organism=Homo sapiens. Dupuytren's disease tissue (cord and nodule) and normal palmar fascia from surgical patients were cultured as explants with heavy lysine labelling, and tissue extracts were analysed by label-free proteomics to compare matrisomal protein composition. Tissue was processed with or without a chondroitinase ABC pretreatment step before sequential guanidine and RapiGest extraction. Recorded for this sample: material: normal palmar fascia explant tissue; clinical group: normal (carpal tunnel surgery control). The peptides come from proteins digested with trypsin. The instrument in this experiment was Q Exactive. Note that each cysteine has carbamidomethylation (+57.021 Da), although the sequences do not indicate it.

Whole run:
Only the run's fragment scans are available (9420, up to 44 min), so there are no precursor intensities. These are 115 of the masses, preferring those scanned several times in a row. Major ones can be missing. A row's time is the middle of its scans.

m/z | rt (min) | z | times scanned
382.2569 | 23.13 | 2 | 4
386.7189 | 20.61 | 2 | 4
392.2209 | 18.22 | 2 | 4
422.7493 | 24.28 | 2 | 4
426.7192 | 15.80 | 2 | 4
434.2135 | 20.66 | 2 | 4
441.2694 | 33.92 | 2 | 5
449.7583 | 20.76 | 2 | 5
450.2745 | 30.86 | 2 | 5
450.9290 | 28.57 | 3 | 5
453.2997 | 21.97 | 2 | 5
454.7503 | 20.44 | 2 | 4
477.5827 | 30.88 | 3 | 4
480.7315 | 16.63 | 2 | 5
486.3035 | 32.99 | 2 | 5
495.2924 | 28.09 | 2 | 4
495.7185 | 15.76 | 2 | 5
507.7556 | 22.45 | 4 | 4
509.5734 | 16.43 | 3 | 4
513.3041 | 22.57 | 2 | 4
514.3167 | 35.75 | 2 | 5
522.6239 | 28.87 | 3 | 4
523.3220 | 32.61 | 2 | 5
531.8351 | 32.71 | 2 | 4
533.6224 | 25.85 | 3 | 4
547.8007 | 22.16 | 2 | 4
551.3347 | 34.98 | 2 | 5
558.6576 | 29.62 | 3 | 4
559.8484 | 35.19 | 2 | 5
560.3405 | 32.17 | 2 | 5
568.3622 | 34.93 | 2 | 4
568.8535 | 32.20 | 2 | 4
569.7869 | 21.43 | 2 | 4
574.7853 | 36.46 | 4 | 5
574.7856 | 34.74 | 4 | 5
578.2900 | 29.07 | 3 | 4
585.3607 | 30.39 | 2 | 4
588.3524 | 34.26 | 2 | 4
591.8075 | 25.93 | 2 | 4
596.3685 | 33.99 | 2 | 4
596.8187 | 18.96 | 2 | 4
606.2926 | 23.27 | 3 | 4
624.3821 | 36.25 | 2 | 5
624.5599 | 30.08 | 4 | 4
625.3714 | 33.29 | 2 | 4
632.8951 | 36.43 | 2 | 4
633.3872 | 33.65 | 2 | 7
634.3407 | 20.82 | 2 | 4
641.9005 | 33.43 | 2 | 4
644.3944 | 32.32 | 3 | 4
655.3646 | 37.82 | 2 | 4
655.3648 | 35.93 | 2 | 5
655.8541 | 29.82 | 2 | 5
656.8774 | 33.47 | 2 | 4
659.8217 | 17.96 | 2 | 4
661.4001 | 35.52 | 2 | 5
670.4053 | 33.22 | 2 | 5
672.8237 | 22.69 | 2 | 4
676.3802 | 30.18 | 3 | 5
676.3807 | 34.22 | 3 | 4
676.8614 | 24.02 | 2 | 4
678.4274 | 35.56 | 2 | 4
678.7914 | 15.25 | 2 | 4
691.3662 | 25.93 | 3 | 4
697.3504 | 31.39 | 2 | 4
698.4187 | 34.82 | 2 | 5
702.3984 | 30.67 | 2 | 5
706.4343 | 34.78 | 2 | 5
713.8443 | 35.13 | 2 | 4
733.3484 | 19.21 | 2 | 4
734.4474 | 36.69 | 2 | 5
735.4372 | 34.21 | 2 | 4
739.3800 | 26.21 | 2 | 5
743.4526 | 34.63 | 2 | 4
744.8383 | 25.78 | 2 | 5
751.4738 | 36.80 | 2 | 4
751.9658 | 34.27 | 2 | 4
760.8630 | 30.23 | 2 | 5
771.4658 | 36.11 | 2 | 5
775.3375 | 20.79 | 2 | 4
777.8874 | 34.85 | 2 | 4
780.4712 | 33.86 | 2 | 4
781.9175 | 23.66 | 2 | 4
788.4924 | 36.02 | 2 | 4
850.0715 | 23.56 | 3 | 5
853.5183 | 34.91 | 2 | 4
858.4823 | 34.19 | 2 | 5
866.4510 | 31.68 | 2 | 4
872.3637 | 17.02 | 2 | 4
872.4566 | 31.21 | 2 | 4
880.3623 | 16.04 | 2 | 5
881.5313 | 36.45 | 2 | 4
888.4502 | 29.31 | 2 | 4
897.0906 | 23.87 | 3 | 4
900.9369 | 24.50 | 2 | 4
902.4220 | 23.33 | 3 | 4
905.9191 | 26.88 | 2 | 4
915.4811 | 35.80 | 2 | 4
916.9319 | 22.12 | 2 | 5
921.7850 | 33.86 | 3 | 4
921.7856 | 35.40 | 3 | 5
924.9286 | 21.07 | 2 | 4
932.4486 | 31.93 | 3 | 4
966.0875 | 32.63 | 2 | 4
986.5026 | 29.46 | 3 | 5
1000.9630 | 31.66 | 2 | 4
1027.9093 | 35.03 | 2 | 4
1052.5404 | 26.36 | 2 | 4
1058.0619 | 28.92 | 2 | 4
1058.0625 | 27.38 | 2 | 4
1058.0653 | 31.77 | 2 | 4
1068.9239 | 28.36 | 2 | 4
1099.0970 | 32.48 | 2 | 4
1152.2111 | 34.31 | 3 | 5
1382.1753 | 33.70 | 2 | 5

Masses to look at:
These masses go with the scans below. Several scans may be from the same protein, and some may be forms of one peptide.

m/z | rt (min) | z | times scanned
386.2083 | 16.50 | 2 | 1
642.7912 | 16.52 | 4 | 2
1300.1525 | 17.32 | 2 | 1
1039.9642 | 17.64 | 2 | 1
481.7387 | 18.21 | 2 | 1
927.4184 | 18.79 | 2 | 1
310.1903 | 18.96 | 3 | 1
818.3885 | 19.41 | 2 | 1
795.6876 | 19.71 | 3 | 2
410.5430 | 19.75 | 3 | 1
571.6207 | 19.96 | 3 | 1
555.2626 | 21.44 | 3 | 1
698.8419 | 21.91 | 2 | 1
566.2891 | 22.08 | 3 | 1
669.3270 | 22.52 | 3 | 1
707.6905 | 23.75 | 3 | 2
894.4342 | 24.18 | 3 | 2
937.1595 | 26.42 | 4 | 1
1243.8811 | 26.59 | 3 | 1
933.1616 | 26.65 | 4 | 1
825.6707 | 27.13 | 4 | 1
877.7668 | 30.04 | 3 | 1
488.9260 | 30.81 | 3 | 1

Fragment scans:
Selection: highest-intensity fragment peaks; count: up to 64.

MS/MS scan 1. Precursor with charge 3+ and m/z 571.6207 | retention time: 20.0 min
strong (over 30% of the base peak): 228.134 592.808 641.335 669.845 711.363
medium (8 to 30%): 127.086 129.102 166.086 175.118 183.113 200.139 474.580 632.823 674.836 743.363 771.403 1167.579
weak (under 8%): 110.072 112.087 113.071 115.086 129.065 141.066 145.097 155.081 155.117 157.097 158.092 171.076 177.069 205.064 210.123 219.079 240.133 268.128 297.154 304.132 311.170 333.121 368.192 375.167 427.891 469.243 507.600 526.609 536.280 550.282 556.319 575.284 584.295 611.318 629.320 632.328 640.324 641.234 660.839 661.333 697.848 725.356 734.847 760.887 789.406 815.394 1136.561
Assigned peaks: y1 +R (175.118), y6 (556.319), y9 +GAS (771.403), y12++ +GSR (536.280), y13++ +P[+15.9949] (592.808), y14++ +P (641.335), y15++ +G (669.845), y16++ +M[+15.9949] (743.363), b2 +AG (129.065), b3 +V (228.134), b4 +M[+15.9949] (375.167), y1-NH3 (158.092), y13-NH3 (1167.579), y13-NH3++ (584.295), y14-H2O++ (632.328), y14-NH3++ (632.823), y15-H2O++ (660.839), y15-NH3++ (661.333), y16-CH4SO++ (711.363), y16-NH3++ (734.847), b3-H2O (210.123), b4-CH4SO (311.170), b5-CH4SO (368.192), a3 (200.139), int GP-CO (127.086), int GV-CO (129.102), int GP (155.081), int GV (157.097), int P[+15.9949]G (171.076), int M[+15.9949]G-CO (177.069), int M[+15.9949]G (205.064), int GPP[+15.9949] (268.128), int GVM[+15.9949] (304.132), Imm-R-NH3 (112.087)
Ranked matches: {"AGVM[+15.9949]GPP[+15.9949]GSRGASGPAGVR": "75%"}
Protein: Collagen alpha-2(I) chain (COL1A2, P08123), if the peptide is right

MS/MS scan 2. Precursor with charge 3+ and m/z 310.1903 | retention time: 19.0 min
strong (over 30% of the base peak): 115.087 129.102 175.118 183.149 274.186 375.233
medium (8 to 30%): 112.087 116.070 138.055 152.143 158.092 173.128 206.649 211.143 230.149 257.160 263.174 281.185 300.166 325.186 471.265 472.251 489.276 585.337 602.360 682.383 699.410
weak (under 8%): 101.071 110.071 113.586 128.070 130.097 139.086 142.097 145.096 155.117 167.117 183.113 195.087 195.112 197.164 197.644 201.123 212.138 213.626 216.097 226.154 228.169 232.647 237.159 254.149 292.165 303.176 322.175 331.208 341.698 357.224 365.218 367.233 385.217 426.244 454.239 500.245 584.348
Assigned peaks: y1 +R (175.118), y2 +V (274.186), y3 +T (375.233), y4 +N (489.276), y5 +L (602.360), y6 +P (699.410), b2 +TK (230.149), y1-NH3 (158.092), y2-NH3 (257.160), y3-H2O (357.224), y4-H2O (471.265), y4-NH3 (472.251), y5-H2O (584.348), y5-NH3 (585.337), y6-NH3 (682.383), y6-NH3++ (341.698), b2-H2O (212.138), int PLN (325.186), Imm-R-NH3 (112.087)
Ranked matches: {"TKPLNTVR": "98%"}
Protein: Collagen alpha-1(XII) chain (COL12A1, Q99715)

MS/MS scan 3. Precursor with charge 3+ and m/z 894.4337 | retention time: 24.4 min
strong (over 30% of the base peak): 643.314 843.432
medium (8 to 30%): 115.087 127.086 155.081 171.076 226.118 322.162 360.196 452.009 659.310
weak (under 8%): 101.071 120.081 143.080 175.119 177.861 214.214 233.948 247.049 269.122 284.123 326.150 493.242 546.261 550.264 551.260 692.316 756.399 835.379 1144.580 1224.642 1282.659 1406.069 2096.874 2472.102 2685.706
Assigned peaks: none made
Ranked matches: not identified

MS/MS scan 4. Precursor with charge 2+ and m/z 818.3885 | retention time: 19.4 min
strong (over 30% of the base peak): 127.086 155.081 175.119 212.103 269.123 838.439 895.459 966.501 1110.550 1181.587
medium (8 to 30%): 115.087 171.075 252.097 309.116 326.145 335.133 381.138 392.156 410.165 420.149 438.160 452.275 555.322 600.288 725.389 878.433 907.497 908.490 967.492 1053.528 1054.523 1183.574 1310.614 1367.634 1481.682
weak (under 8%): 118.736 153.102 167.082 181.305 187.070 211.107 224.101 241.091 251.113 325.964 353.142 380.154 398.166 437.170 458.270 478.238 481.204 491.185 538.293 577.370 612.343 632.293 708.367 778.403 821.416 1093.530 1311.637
Assigned peaks: y1 +R (175.119), y4 +P[+15.9949]GL (458.270), y5 +P (555.322), y6 +G (612.343), y7 +P[+15.9949] (725.389), y8 +P[+15.9949] (838.439), y9 +G (895.459), y10 +A (966.501), y11 +S (1053.528), y12 +G (1110.550), y13 +A (1181.587), y16 +NGE (1481.682), b2 +GP (155.081), b3 +N (269.123), b4 +G (326.145), y5-NH3 (538.293), y7-NH3 (708.367), y8-NH3 (821.416), y9-NH3 (878.433), y12-NH3 (1093.530), b3-H2O (251.113), b3-NH3 (252.097), b4-NH3 (309.116), b5-NH3 (438.160), a2 (127.086), int GP[+15.9949] (171.075), int GE (187.070), int PP[+15.9949] (211.107), int PN (212.103), int PNGE (398.166), y11 M+1 (1054.523)
Ranked matches: {"GPNGEAGSAGP[+15.9949]P[+15.9949]GPP[+15.9949]GLR": "75%"}
Protein: Collagen alpha-2(I) chain (COL1A2, P08123), if the peptide is right

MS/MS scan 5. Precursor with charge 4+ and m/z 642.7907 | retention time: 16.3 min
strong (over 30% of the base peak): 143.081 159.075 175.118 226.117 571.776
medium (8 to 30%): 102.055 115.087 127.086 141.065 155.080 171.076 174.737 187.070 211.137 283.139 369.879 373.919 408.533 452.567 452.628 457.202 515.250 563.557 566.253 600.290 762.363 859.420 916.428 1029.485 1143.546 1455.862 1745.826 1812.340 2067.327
Assigned peaks: y1 +R (175.118), y7 (762.363), y8 +P (859.420), y9 +G (916.428), y10 +P[+15.9949] (1029.485), y10++ (515.250), y11++ +P[+15.9949] (571.776), y12++ +G (600.290), b2 +GE (187.070), a2 (159.075), int GP-CO (127.086), int P[+15.9949]G-CO (143.081), int GP (155.080), int P[+15.9949]G (171.076), int PQ (226.117), int GPQ (283.139), int PQGP[+15.9949]P[+15.9949]G (566.253), Imm-E (102.055)
Ranked matches: {"GESGNKGEP[+15.9949]GSAGPQGP[+15.9949]P[+15.9949]GPSGEEGKR": "30%", "GESGNKGEPGSAGP[+15.9949]QGP[+15.9949]P[+15.9949]GPSGEEGKR": "5%"}
The doubt is over which residue is modified.
Protein: Collagen alpha-2(I) chain (COL1A2, P08123), if the peptide is right

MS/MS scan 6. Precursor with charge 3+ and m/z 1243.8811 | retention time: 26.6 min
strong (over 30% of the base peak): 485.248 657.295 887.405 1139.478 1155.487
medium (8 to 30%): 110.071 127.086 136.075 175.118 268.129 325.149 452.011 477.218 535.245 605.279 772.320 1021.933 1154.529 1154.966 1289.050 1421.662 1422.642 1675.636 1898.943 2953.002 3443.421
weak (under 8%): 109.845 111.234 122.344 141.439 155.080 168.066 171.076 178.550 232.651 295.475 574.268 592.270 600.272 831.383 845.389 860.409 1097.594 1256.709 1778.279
Assigned peaks: y1 +R (175.118), y3 +FY (485.248), y4 +D (600.272), y5 +G (657.295), y6 +D (772.320), y9 +FGY (1139.478), y15 (1675.636), y22++ (1154.966), b2 +GP (155.080), b5 +QGH (477.218), b6 +Q (605.279), b10 (887.405), b13 +P[+15.9949]PG (1154.529), b16 +P[+15.9949]PG (1421.662), b37++ (1778.279), a2 (127.086), int GP[+15.9949] (171.076), int GP[+15.9949]P (268.129), int GP[+15.9949]PG (325.149), int P[+15.9949]PGP[+15.9949]PG (535.245), Imm-H (110.071), Imm-Y (136.075)
Ranked matches: {"GPQGHQGPAGP[+15.9949]PGP[+15.9949]PGPP[+15.9949]GPP[+15.9949]GVSGGGYDFGYDGDFYR": "10%", "GPQGHQGPAGPP[+15.9949]GP[+15.9949]PGP[+15.9949]P[+15.9949]GPPGVSGGGYDFGYDGDFYR": "10%", "GPQGHQGPAGP[+15.9949]PGPP[+15.9949]GP[+15.9949]P[+15.9949]GPPGVSGGGYDFGYDGDFYR": "10%"}
The doubt is over which residue is modified.
Protein: Collagen alpha-2(I) chain (COL1A2, P08123), if the peptide is right

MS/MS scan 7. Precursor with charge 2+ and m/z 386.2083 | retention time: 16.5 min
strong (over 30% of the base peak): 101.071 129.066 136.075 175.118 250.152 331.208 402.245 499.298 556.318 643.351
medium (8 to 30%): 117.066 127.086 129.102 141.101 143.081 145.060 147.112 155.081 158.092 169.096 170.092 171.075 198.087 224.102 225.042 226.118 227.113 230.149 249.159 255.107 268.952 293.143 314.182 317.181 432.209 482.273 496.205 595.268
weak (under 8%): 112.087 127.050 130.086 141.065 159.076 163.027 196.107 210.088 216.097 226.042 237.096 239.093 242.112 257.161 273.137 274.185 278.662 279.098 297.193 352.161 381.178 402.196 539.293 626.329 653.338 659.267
Assigned peaks: y1 +R (175.118), y2 +V (274.185), y3 +G (331.208), y4 +A (402.245), y5 +P (499.298), y5++ (250.152), y6 +G (556.318), y6++ (278.662), y7 +S (643.351), b2 +GA (129.066), b3 +S (216.097), y1-NH3 (158.092), y2-NH3 (257.161), y3-NH3 (314.182), y5-NH3 (482.273), y6-NH3 (539.293), y7-NH3 (626.329), b3-H2O (198.087), b4-H2O (255.107), b5-H2O (352.161), a2 (101.071), int SG-CO (117.066), int SG-H2O (127.050), int GP-CO (127.086), int AS-H2O (141.065), int PA-CO (141.101), int SG (145.060), int GP (155.081), int AS (159.076), int PA (169.096), int SGP-H2O (224.102), int GPA (226.118), int SGP (242.112), Imm-R-NH3 (112.087)
Ranked matches: {"GASGPAGVR": "99%"}
Protein: Collagen alpha-2(I) chain (COL1A2, P08123)

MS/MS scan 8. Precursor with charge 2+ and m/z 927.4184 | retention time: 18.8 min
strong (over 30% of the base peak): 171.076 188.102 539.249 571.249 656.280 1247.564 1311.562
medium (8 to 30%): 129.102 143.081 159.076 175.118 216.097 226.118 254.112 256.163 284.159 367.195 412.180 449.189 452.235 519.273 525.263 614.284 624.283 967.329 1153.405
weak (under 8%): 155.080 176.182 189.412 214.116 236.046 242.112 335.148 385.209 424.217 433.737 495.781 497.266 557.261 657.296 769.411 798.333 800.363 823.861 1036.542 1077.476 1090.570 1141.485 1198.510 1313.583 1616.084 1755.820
Assigned peaks: y1 +R (175.118), y5 (557.261), y6 +G (614.284), y11 (1141.485), y11++ (571.249), y12 +G (1198.510), y13 +P[+15.9949] (1311.562), y13++ (656.280), b2 +TG (159.076), y5-H2O (539.249), y13-CH4SO (1247.564), y13-CH4SO++ (624.283), b3-H2O (242.112), b5-H2O (412.180), b6-H2O (525.263), int P[+15.9949]GL (284.159), int TP[+15.9949]GL (385.209)
Ranked matches: {"TGTP[+15.9949]GLP[+15.9949]GPP[+15.9949]GP[+15.9949]M[+15.9949]GPP[+15.9949]GDR": "15%", "TGTP[+15.9949]GLP[+15.9949]GP[+15.9949]P[+15.9949]GPM[+15.9949]GPP[+15.9949]GDR": "15%", "TGTP[+15.9949]GLP[+15.9949]GP[+15.9949]P[+15.9949]GP[+15.9949]MGPP[+15.9949]GDR": "10%"}
The doubt is over which residue is modified.
Protein: Collagen alpha-1(XII) chain (COL12A1, Q99715), if the peptide is right

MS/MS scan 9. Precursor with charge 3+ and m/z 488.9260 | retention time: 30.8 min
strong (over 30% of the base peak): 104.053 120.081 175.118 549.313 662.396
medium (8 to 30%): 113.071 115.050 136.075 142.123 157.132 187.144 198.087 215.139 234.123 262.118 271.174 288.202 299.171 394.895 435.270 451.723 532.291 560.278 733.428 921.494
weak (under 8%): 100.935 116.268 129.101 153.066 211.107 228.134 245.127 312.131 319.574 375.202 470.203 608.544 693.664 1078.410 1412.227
Assigned peaks: y1 +R (175.118), y2 +I (288.202), y3 +F (435.270), y4 +N (549.313), y5 +L (662.396), y6 +A (733.428), y8 +GM (921.494), b2 +GG (115.050), y2-NH3 (271.174), y4-NH3 (532.291), b4-H2O (312.131), int TL-CO (187.144), int TL (215.139), int LN (228.134), int NF-CO (234.123), int NF (262.118), int ALN (299.171), int LNF (375.202), Imm-M (104.053), Imm-F (120.081)
Ranked matches: {"GGNTLTGMALNFIR": "99%"}
Protein: Collagen alpha-1(XII) chain (COL12A1, Q99715)

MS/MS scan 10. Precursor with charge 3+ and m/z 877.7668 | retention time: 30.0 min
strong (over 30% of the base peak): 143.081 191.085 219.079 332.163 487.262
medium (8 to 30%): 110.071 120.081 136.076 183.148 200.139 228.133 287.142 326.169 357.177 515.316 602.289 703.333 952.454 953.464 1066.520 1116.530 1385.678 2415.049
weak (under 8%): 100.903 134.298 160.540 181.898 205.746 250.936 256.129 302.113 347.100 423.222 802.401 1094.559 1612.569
Assigned peaks: y4 (487.262), y5 +D (602.289), y6 +T (703.333), y7 +V (802.401), y9 +YT (1066.520), y12 +YGV (1385.678), y17++ (952.454), b2 +SM (219.079), b3 +L (332.163), a2 (191.085), int PLD (326.169), int PLDP (423.222), Imm-H (110.071), Imm-Y (136.076)
Ranked matches: {"SMLAPLDPLGHNYGVYTVTDQSPR": "90%"}
Protein: Cartilage intermediate layer protein 2 (CILP2, Q8IUL8)

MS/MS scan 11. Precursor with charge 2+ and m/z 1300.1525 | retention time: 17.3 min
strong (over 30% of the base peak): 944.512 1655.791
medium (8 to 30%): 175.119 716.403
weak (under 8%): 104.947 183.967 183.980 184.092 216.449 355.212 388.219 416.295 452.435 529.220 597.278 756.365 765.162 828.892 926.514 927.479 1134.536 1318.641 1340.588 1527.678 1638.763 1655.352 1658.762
Assigned peaks: none made
Ranked matches: no peptide assigned

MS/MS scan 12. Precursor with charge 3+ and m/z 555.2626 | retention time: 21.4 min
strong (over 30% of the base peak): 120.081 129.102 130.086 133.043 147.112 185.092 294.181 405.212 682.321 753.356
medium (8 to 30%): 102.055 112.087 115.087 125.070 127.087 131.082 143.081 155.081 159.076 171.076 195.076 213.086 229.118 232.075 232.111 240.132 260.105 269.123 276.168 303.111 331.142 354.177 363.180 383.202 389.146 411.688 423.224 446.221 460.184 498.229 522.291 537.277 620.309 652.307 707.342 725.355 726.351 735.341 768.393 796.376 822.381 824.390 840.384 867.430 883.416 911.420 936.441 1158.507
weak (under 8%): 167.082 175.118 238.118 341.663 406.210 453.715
Assigned peaks: y1 +K (147.112), y2 +F (294.181), y3 +E (423.224), y4 +V (522.291), y5 +C (682.321), y5++ (341.663), y7 +AA (824.390), y13++ (726.351), b2 +DP (213.086), b4 +ER (498.229), b6 +PG (652.307), b7 +T (753.356), b8 +S (840.384), b9 +A (911.420), y1-H2O (129.102), y1-NH3 (130.086), y2-H2O (276.168), y3-H2O (405.212), b2-H2O (195.076), b7-H2O (735.341), b8-H2O (822.381), b8-H2O++ (411.688), a2 (185.092), a7 (725.355), int AA-CO (115.087), int PG-CO (127.087), int GT-CO (131.082), int AA (143.081), int PG (155.081), int GT (159.076), int VE (229.118), int AC (232.075), int CV-CO (232.111), int CV (260.105), int AAC (303.111), int ACV (331.142), int PER (383.202), int CVE (389.146), int ACVE (460.184), int PERPG (537.277), Imm-E (102.055), Imm-R-NH3 (112.087), Imm-F (120.081), Imm-C(cam) (133.043)
Ranked matches: {"DPERPGTSAACVEFK": "99%"}
Protein: Cartilage intermediate layer protein 2 (CILP2, Q8IUL8)

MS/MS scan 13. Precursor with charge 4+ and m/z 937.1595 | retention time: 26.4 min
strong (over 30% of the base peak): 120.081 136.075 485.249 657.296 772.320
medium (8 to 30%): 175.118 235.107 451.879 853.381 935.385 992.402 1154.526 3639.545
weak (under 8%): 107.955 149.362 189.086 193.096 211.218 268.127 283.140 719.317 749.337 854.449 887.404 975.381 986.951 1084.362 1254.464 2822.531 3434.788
Assigned peaks: y1 +R (175.118), y3 +FY (485.249), y5 +GD (657.296), y6 +D (772.320), y7 +Y (935.385), y8 +G (992.402), b3 +GPQ (283.140), b10 (887.404), b13 +PP[+15.9949]G (1154.526), b16++ +P[+15.9949]P[+15.9949]G (719.317), y8-NH3 (975.381), int GPP[+15.9949] (268.127), Imm-F (120.081), Imm-Y (136.075)
Ranked matches: {"GPQGHQGPAGPP[+15.9949]GP[+15.9949]P[+15.9949]GP[+15.9949]P[+15.9949]GPPGVSGGGYDFGYDGDFYR": "15%", "GPQGHQGPAGP[+15.9949]PGP[+15.9949]P[+15.9949]GPP[+15.9949]GPP[+15.9949]GVSGGGYDFGYDGDFYR": "15%", "GPQGHQGPAGP[+15.9949]PGPP[+15.9949]GP[+15.9949]P[+15.9949]GPP[+15.9949]GVSGGGYDFGYDGDFYR": "5%"}
The doubt is over which residue is modified.
Protein: Collagen alpha-2(I) chain (COL1A2, P08123), if the peptide is right

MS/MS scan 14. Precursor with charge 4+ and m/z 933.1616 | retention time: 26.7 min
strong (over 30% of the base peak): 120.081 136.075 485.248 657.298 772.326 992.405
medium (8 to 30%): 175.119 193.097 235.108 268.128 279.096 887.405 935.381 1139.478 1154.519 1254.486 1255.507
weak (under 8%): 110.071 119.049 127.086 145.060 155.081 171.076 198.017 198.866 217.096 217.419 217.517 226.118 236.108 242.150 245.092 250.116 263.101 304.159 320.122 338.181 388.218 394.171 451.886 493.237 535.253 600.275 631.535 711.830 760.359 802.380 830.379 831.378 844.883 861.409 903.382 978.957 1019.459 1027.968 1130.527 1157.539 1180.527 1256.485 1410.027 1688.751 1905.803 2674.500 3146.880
Assigned peaks: y1 +R (175.119), y2 +Y (338.181), y3 +F (485.248), y4 +D (600.275), y5 +G (657.298), y6 +D (772.326), y7 +Y (935.381), y8 +G (992.405), y9 +F (1139.478), y10 +D (1254.486), b2 +GP (155.081), b9 (830.379), b10 +G (887.405), b13 +PP[+15.9949]G (1154.519), b19 (1688.751), b19++ (844.883), b23++ (1027.968), b23-NH3++ (1019.459), a2 (127.086), int SG (145.060), int P[+15.9949]G (171.076), int PQ (226.118), int DF-CO (235.108), int DF (263.101), int GPP[+15.9949] (268.128), int YD (279.096), int DFG (320.122), int PAGPP[+15.9949]G (493.237), Imm-H (110.071), Imm-F (120.081), Imm-Y (136.075)
Ranked matches: {"GPQGHQGPAGPP[+15.9949]GP[+15.9949]P[+15.9949]GPPGP[+15.9949]PGVSGGGYDFGYDGDFYR": "10%", "GPQGHQGPAGP[+15.9949]PGPP[+15.9949]GPP[+15.9949]GP[+15.9949]PGVSGGGYDFGYDGDFYR": "10%", "GPQGHQGPAGP[+15.9949]PGP[+15.9949]P[+15.9949]GPPGPP[+15.9949]GVSGGGYDFGYDGDFYR": "10%"}
The doubt is over which residue is modified.
Protein: Collagen alpha-2(I) chain (COL1A2, P08123), if the peptide is right

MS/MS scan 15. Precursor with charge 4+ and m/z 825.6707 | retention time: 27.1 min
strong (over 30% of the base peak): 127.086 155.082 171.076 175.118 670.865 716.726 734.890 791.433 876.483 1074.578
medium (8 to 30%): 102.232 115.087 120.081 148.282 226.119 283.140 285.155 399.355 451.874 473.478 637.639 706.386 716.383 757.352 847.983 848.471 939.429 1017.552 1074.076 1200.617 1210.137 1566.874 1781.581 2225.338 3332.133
Assigned peaks: y1 +R (175.118), y13++ (670.865), y14++ +A (706.386), y15++ +G (734.890), y16++ +L (791.433), y17++ +L (847.983), y18++ +G (876.483), y21++ +GPQ (1017.552), y22++ +P[+15.9949] (1074.076), y22+++ (716.383), b2 +GP (155.082), y7-NH3 (757.352), y25-H2O++ (1200.617), a2 (127.086), int P[+15.9949]G (171.076), int PQ (226.119), int GPQ (283.140), y22++ M+1 (1074.578)
Ranked matches: {"GPSGEAGTAGPP[+15.9949]GTP[+15.9949]GPQGLLGAP[+15.9949]GILGLP[+15.9949]GSRGER": "35%"}
Protein: Collagen alpha-2(I) chain (COL1A2, P08123), if the peptide is right

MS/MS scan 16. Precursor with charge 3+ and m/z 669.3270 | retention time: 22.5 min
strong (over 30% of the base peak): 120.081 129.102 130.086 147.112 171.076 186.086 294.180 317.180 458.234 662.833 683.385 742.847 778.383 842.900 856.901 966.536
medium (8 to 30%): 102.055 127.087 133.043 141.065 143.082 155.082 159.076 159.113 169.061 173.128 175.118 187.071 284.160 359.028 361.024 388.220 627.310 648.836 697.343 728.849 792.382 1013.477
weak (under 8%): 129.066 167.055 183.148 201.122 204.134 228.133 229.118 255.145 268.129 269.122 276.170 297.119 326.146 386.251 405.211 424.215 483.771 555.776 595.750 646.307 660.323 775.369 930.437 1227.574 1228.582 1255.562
Assigned peaks: y1 +K (147.112), y2 +F (294.180), b4 (458.234), b12++ (627.310), b13++ +A (662.833), b14++ +C (742.847), b15++ +V (792.382), b16++ +E (856.901), b17++ +F (930.437), y1-H2O (129.102), y1-NH3 (130.086), y2-H2O (276.170), y3-H2O (405.211), a2 (159.113), int PG-CO (127.087), int GT-H2O (141.065), int AA (143.082), int PG (155.082), int GT (159.076), int VE-CO (201.122), int VE (229.118), Imm-E (102.055), Imm-F (120.081), Imm-C(cam) (133.043)
Ranked matches: {"SVRDPERPGTSAACVEFK": "90%"}
Protein: Cartilage intermediate layer protein 2 (CILP2, Q8IUL8)

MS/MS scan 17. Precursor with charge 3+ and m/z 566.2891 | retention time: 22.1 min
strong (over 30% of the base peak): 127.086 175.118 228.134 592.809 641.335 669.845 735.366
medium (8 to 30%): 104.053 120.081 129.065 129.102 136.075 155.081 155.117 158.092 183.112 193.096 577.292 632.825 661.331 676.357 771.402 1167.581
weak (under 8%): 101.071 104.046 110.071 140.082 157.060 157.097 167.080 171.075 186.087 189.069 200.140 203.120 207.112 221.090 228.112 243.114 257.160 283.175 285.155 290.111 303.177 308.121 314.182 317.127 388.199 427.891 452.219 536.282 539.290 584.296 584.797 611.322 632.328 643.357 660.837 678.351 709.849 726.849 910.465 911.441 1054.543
Assigned peaks: y1 +R (175.118), y7 (643.357), y9 +GA (771.402), y12++ +GSR (536.282), y13++ +P[+15.9949] (592.809), y14++ +P (641.335), y15++ +G (669.845), y16++ +M (735.366), b2 +AG (129.065), b3 +V (228.134), y1-NH3 (158.092), y2-NH3 (257.160), y3-NH3 (314.182), y6-NH3 (539.290), y12-NH3 (1054.543), y13-NH3 (1167.581), y13-NH3++ (584.296), y14-H2O++ (632.328), y14-NH3++ (632.825), y15-H2O++ (660.837), y15-NH3++ (661.331), y16-NH3++ (726.849), a2 (101.071), a3 (200.140), int GP-CO (127.086), int GV-CO (129.102), int GP (155.081), int GV (157.097), int P[+15.9949]G (171.075), int MG (189.069), Imm-M (104.053), y13-NH3++ M+1 (584.797)
Ranked matches: {"AGVMGPP[+15.9949]GSRGASGPAGVR": "75%"}
Protein: Collagen alpha-2(I) chain (COL1A2, P08123), if the peptide is right

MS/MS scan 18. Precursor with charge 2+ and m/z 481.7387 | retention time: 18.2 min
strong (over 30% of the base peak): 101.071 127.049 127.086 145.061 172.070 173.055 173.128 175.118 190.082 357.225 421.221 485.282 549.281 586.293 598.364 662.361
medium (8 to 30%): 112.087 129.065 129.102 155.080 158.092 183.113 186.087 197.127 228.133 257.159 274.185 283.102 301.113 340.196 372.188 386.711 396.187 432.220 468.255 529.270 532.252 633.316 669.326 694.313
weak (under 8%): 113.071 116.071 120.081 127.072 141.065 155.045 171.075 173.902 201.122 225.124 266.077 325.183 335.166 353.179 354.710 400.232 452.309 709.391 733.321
Assigned peaks: y1 +R (175.118), y2 +V (274.185), y3 +M[+15.9949] (421.221), y4 +Q (549.281), y5 +L (662.361), b2 +DG (173.055), b3 +Q (301.113), y1-NH3 (158.092), y2-NH3 (257.159), y3-CH4SO (357.225), y4-CH4SO (485.282), y4-NH3 (532.252), y5-CH4SO (598.364), b2-H2O (155.045), b3-H2O (283.102), b4-H2O (396.187), a2 (145.061), Imm-Q (101.071), Imm-R-NH3 (112.087)
Ranked matches: {"DGQLQM[+15.9949]VR": "99%"}
Protein: Tenascin-X (TNXB, P22105)

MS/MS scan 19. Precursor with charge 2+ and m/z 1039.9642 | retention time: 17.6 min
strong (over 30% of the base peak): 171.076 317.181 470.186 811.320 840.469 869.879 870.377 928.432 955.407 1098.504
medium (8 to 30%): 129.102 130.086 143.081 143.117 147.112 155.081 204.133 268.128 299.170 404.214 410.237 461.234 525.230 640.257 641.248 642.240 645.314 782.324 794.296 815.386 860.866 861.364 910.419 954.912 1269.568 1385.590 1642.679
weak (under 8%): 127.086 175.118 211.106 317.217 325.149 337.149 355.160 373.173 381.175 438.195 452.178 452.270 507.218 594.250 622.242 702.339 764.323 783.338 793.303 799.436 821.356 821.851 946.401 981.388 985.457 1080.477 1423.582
Assigned peaks: none made
Ranked matches: no confident match

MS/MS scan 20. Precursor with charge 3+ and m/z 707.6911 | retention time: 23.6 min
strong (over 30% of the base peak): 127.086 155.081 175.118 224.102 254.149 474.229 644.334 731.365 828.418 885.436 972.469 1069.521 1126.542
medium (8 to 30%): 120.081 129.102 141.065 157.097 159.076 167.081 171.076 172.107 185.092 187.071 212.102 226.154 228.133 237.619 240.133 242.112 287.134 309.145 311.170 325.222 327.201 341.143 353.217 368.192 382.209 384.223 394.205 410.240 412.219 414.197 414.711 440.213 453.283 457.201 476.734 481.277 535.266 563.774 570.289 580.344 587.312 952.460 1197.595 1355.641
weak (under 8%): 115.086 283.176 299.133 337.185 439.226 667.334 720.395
Assigned peaks: y1 +R (175.118), y4 +P[+15.9949]GE (474.229), y4++ (237.619), y5 +L (587.312), y6 +G (644.334), y7 +S (731.365), y8 +P (828.418), y8++ (414.711), y9 +G (885.436), y10 +S (972.469), y11 +P (1069.521), y11++ (535.266), y12 +G (1126.542), y12++ (563.774), y15 +GTA (1355.641), b2 +GE (187.071), b4 +PG (341.143), b5 +V (440.213), b8 +VGA (667.334), y2-NH3 (287.134), y4-NH3 (457.201), y5-NH3 (570.289), a2 (159.076), a5 (412.219), int PG-CO (127.086), int GV-CO (129.102), int PG (155.081), int GV (157.097), int PS-H2O (167.081), int P[+15.9949]G (171.076), int PS (185.092), int GPS-H2O (224.102), int VGA (228.133), int GPS (242.112), int PGV (254.149), int GPSG (299.133), int VVGA (327.201), int PGVV (353.217), int PGVVG (410.240), int PGVVGA (481.277)
Ranked matches: {"GEPGVVGAVGTAGPSGPSGLP[+15.9949]GER": "70%"}
Protein: Collagen alpha-2(I) chain (COL1A2, P08123), if the peptide is right

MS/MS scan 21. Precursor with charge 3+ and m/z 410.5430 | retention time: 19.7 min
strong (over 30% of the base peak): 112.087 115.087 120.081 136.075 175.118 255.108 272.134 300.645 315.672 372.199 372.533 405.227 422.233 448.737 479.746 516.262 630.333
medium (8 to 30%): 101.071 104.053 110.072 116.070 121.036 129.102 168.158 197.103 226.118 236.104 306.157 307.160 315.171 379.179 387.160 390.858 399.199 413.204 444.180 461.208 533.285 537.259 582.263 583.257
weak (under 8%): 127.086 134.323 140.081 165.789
Assigned peaks: y1 +R (175.118), y2 +M (306.157), y3 +V (405.227), y4 +Q (533.285), y5 +P (630.333), y5++ (315.672), y7++ +GR (422.233), y8++ +D (479.746), y9+++ +R (372.199), b2 +DR (272.134), b3 +D (387.160), b4 +G (444.180), b5++ +R (300.645), b7++ +PQ (413.204), y4-NH3 (516.262), y5-NH3++ (307.160), b2-NH3 (255.108), b5-NH3 (583.257), int PQ (226.118), Imm-Q (101.071), Imm-M (104.053), Imm-R-NH3 (112.087), y9+++ M+1 (372.533)
Ranked matches: {"DRDGRPQVMR": "99%"}
Protein: Tenascin-X (TNXB, P22105)

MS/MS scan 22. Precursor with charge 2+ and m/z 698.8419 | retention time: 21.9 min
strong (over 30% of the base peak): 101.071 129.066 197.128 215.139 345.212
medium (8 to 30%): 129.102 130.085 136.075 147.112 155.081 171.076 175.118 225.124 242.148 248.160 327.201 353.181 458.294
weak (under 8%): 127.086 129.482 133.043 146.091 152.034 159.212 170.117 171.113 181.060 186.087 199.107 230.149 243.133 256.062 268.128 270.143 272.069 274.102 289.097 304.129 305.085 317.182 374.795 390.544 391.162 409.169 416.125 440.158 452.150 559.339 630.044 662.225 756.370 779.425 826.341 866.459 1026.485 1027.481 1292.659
Assigned peaks: y1 +K (147.112), y2 +T (248.160), y3 +P (345.212), y4 +L (458.294), y5 +T (559.339), y7 +GY (779.425), y8 +S (866.459), y9 +C (1026.485), b2 +EI (243.133), y1-H2O (129.102), y1-NH3 (130.085), y2-H2O (230.149), y3-H2O (327.201), b2-H2O (225.124), b3-H2O (353.181), a2 (215.139), int PT-CO (171.113), int PT (199.107), int IQ (242.148), int QC (289.097), int SGYT (409.169), Imm-Q (101.071), Imm-C(cam) (133.043), Imm-Y (136.075), y9 M+1 (1027.481)
Ranked matches: {"EIQCSGYTLPTK": "99%"}
Protein: Cartilage intermediate layer protein 1 (CILP, O75339)

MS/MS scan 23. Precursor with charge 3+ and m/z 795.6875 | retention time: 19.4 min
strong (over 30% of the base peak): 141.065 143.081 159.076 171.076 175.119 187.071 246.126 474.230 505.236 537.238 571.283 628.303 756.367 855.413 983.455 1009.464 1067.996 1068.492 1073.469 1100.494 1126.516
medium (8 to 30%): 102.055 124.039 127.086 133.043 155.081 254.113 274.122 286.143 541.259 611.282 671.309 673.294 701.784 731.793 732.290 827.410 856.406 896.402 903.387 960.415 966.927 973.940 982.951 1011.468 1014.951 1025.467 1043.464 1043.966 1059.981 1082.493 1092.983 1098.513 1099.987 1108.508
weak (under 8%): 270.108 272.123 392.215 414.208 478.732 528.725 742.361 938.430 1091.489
Assigned peaks: y1 +R (175.119), y4 +P[+15.9949]GE (474.230), y5 +P (571.283), y5++ (286.143), y6 +G (628.303), y7 +Q (756.367), y8 +M[+15.9949] (903.387), y9 +G (960.415), y10 +P[+15.9949] (1073.469), y10++ (537.238), y20++ (1014.951), y21++ +G (1043.464), y22++ +P[+15.9949] (1099.987), b2 +GE (187.071), y6-NH3 (611.282), y10-CH4SO (1009.464), y10-CH4SO++ (505.236), y10-NH3++ (528.725), y21-CH4SO++ (1011.468), y22-CH4SO++ (1067.996), y22-NH3++ (1091.489), a2 (159.076), a3 (272.123), Imm-E (102.055), y21++ M+1 (1043.966), y22-CH4SO++ M+1 (1068.492)
Ranked matches: {"GEP[+15.9949]GP[+15.9949]GGRP[+15.9949]GFPGTP[+15.9949]GM[+15.9949]QGPP[+15.9949]GER": "15%", "GEP[+15.9949]GP[+15.9949]GGRPGFP[+15.9949]GTP[+15.9949]GM[+15.9949]QGPP[+15.9949]GER": "10%", "GEP[+15.9949]GPGGRP[+15.9949]GFP[+15.9949]GTP[+15.9949]GM[+15.9949]QGPP[+15.9949]GER": "10%"}
The doubt is over which residue is modified.
Protein: Collagen alpha-1(XII) chain (COL12A1, Q99715), if the peptide is right

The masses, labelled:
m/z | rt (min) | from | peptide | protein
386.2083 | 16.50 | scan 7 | GASGPAGVR | COL1A2
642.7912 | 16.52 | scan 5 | GESGNKGEP[+15.9949]GSAGPQGP[+15.9949]P[+15.9949]GPSGEEGKR (only a guess) | COL1A2, if the peptide is right
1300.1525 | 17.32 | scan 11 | no label | -
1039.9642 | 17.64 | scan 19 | no label | -
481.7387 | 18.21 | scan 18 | DGQLQM[+15.9949]VR | TNXB
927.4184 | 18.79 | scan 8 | TGTP[+15.9949]GLP[+15.9949]GPP[+15.9949]GP[+15.9949]M[+15.9949]GPP[+15.9949]GDR (only a guess) | COL12A1, if the peptide is right
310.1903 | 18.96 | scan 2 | TKPLNTVR | COL12A1
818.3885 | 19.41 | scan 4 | GPNGEAGSAGP[+15.9949]P[+15.9949]GPP[+15.9949]GLR (uncertain) | COL1A2, if the peptide is right
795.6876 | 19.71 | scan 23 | GEP[+15.9949]GP[+15.9949]GGRP[+15.9949]GFPGTP[+15.9949]GM[+15.9949]QGPP[+15.9949]GER (only a guess) | COL12A1, if the peptide is right
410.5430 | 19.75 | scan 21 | DRDGRPQVMR | TNXB
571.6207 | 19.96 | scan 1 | AGVM[+15.9949]GPP[+15.9949]GSRGASGPAGVR (uncertain) | COL1A2, if the peptide is right
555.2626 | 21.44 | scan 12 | DPERPGTSAACVEFK | CILP2
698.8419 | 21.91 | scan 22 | EIQCSGYTLPTK | CILP
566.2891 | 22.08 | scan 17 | AGVMGPP[+15.9949]GSRGASGPAGVR (uncertain) | COL1A2, if the peptide is right
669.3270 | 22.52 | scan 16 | SVRDPERPGTSAACVEFK | CILP2
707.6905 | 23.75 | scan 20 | GEPGVVGAVGTAGPSGPSGLP[+15.9949]GER (uncertain) | COL1A2, if the peptide is right
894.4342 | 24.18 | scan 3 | no label | -
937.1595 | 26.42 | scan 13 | GPQGHQGPAGPP[+15.9949]GP[+15.9949]P[+15.9949]GP[+15.9949]P[+15.9949]GPPGVSGGGYDFGYDGDFYR (only a guess) | COL1A2, if the peptide is right
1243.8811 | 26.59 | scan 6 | GPQGHQGPAGP[+15.9949]PGP[+15.9949]PGPP[+15.9949]GPP[+15.9949]GVSGGGYDFGYDGDFYR (only a guess) | COL1A2, if the peptide is right
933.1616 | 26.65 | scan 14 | GPQGHQGPAGPP[+15.9949]GP[+15.9949]P[+15.9949]GPPGP[+15.9949]PGVSGGGYDFGYDGDFYR (only a guess) | COL1A2, if the peptide is right
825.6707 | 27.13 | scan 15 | GPSGEAGTAGPP[+15.9949]GTP[+15.9949]GPQGLLGAP[+15.9949]GILGLP[+15.9949]GSRGER (only a guess) | COL1A2, if the peptide is right
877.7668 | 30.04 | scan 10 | SMLAPLDPLGHNYGVYTVTDQSPR | CILP2
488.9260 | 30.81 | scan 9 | GGNTLTGMALNFIR | COL12A1

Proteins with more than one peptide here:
- Scans 2 and 9: 2 peptides of Collagen alpha-1(XII) chain (COL12A1, Q99715). These scans cover residues 1273-1286 and 1841-1848 of its 3063 residues. Scans 8 and 23 may belong here too.
- Scans 10, 12 and 16: 3 peptides of Cartilage intermediate layer protein 2 (CILP2, Q8IUL8). These scans cover residues 977-994 and 1047-1070 of its 1156 residues.
- Scans 18 and 21: 2 peptides of Tenascin-X (TNXB, P22105). These scans cover residues 1919-1926 and 2772-2781 of its 4244 residues.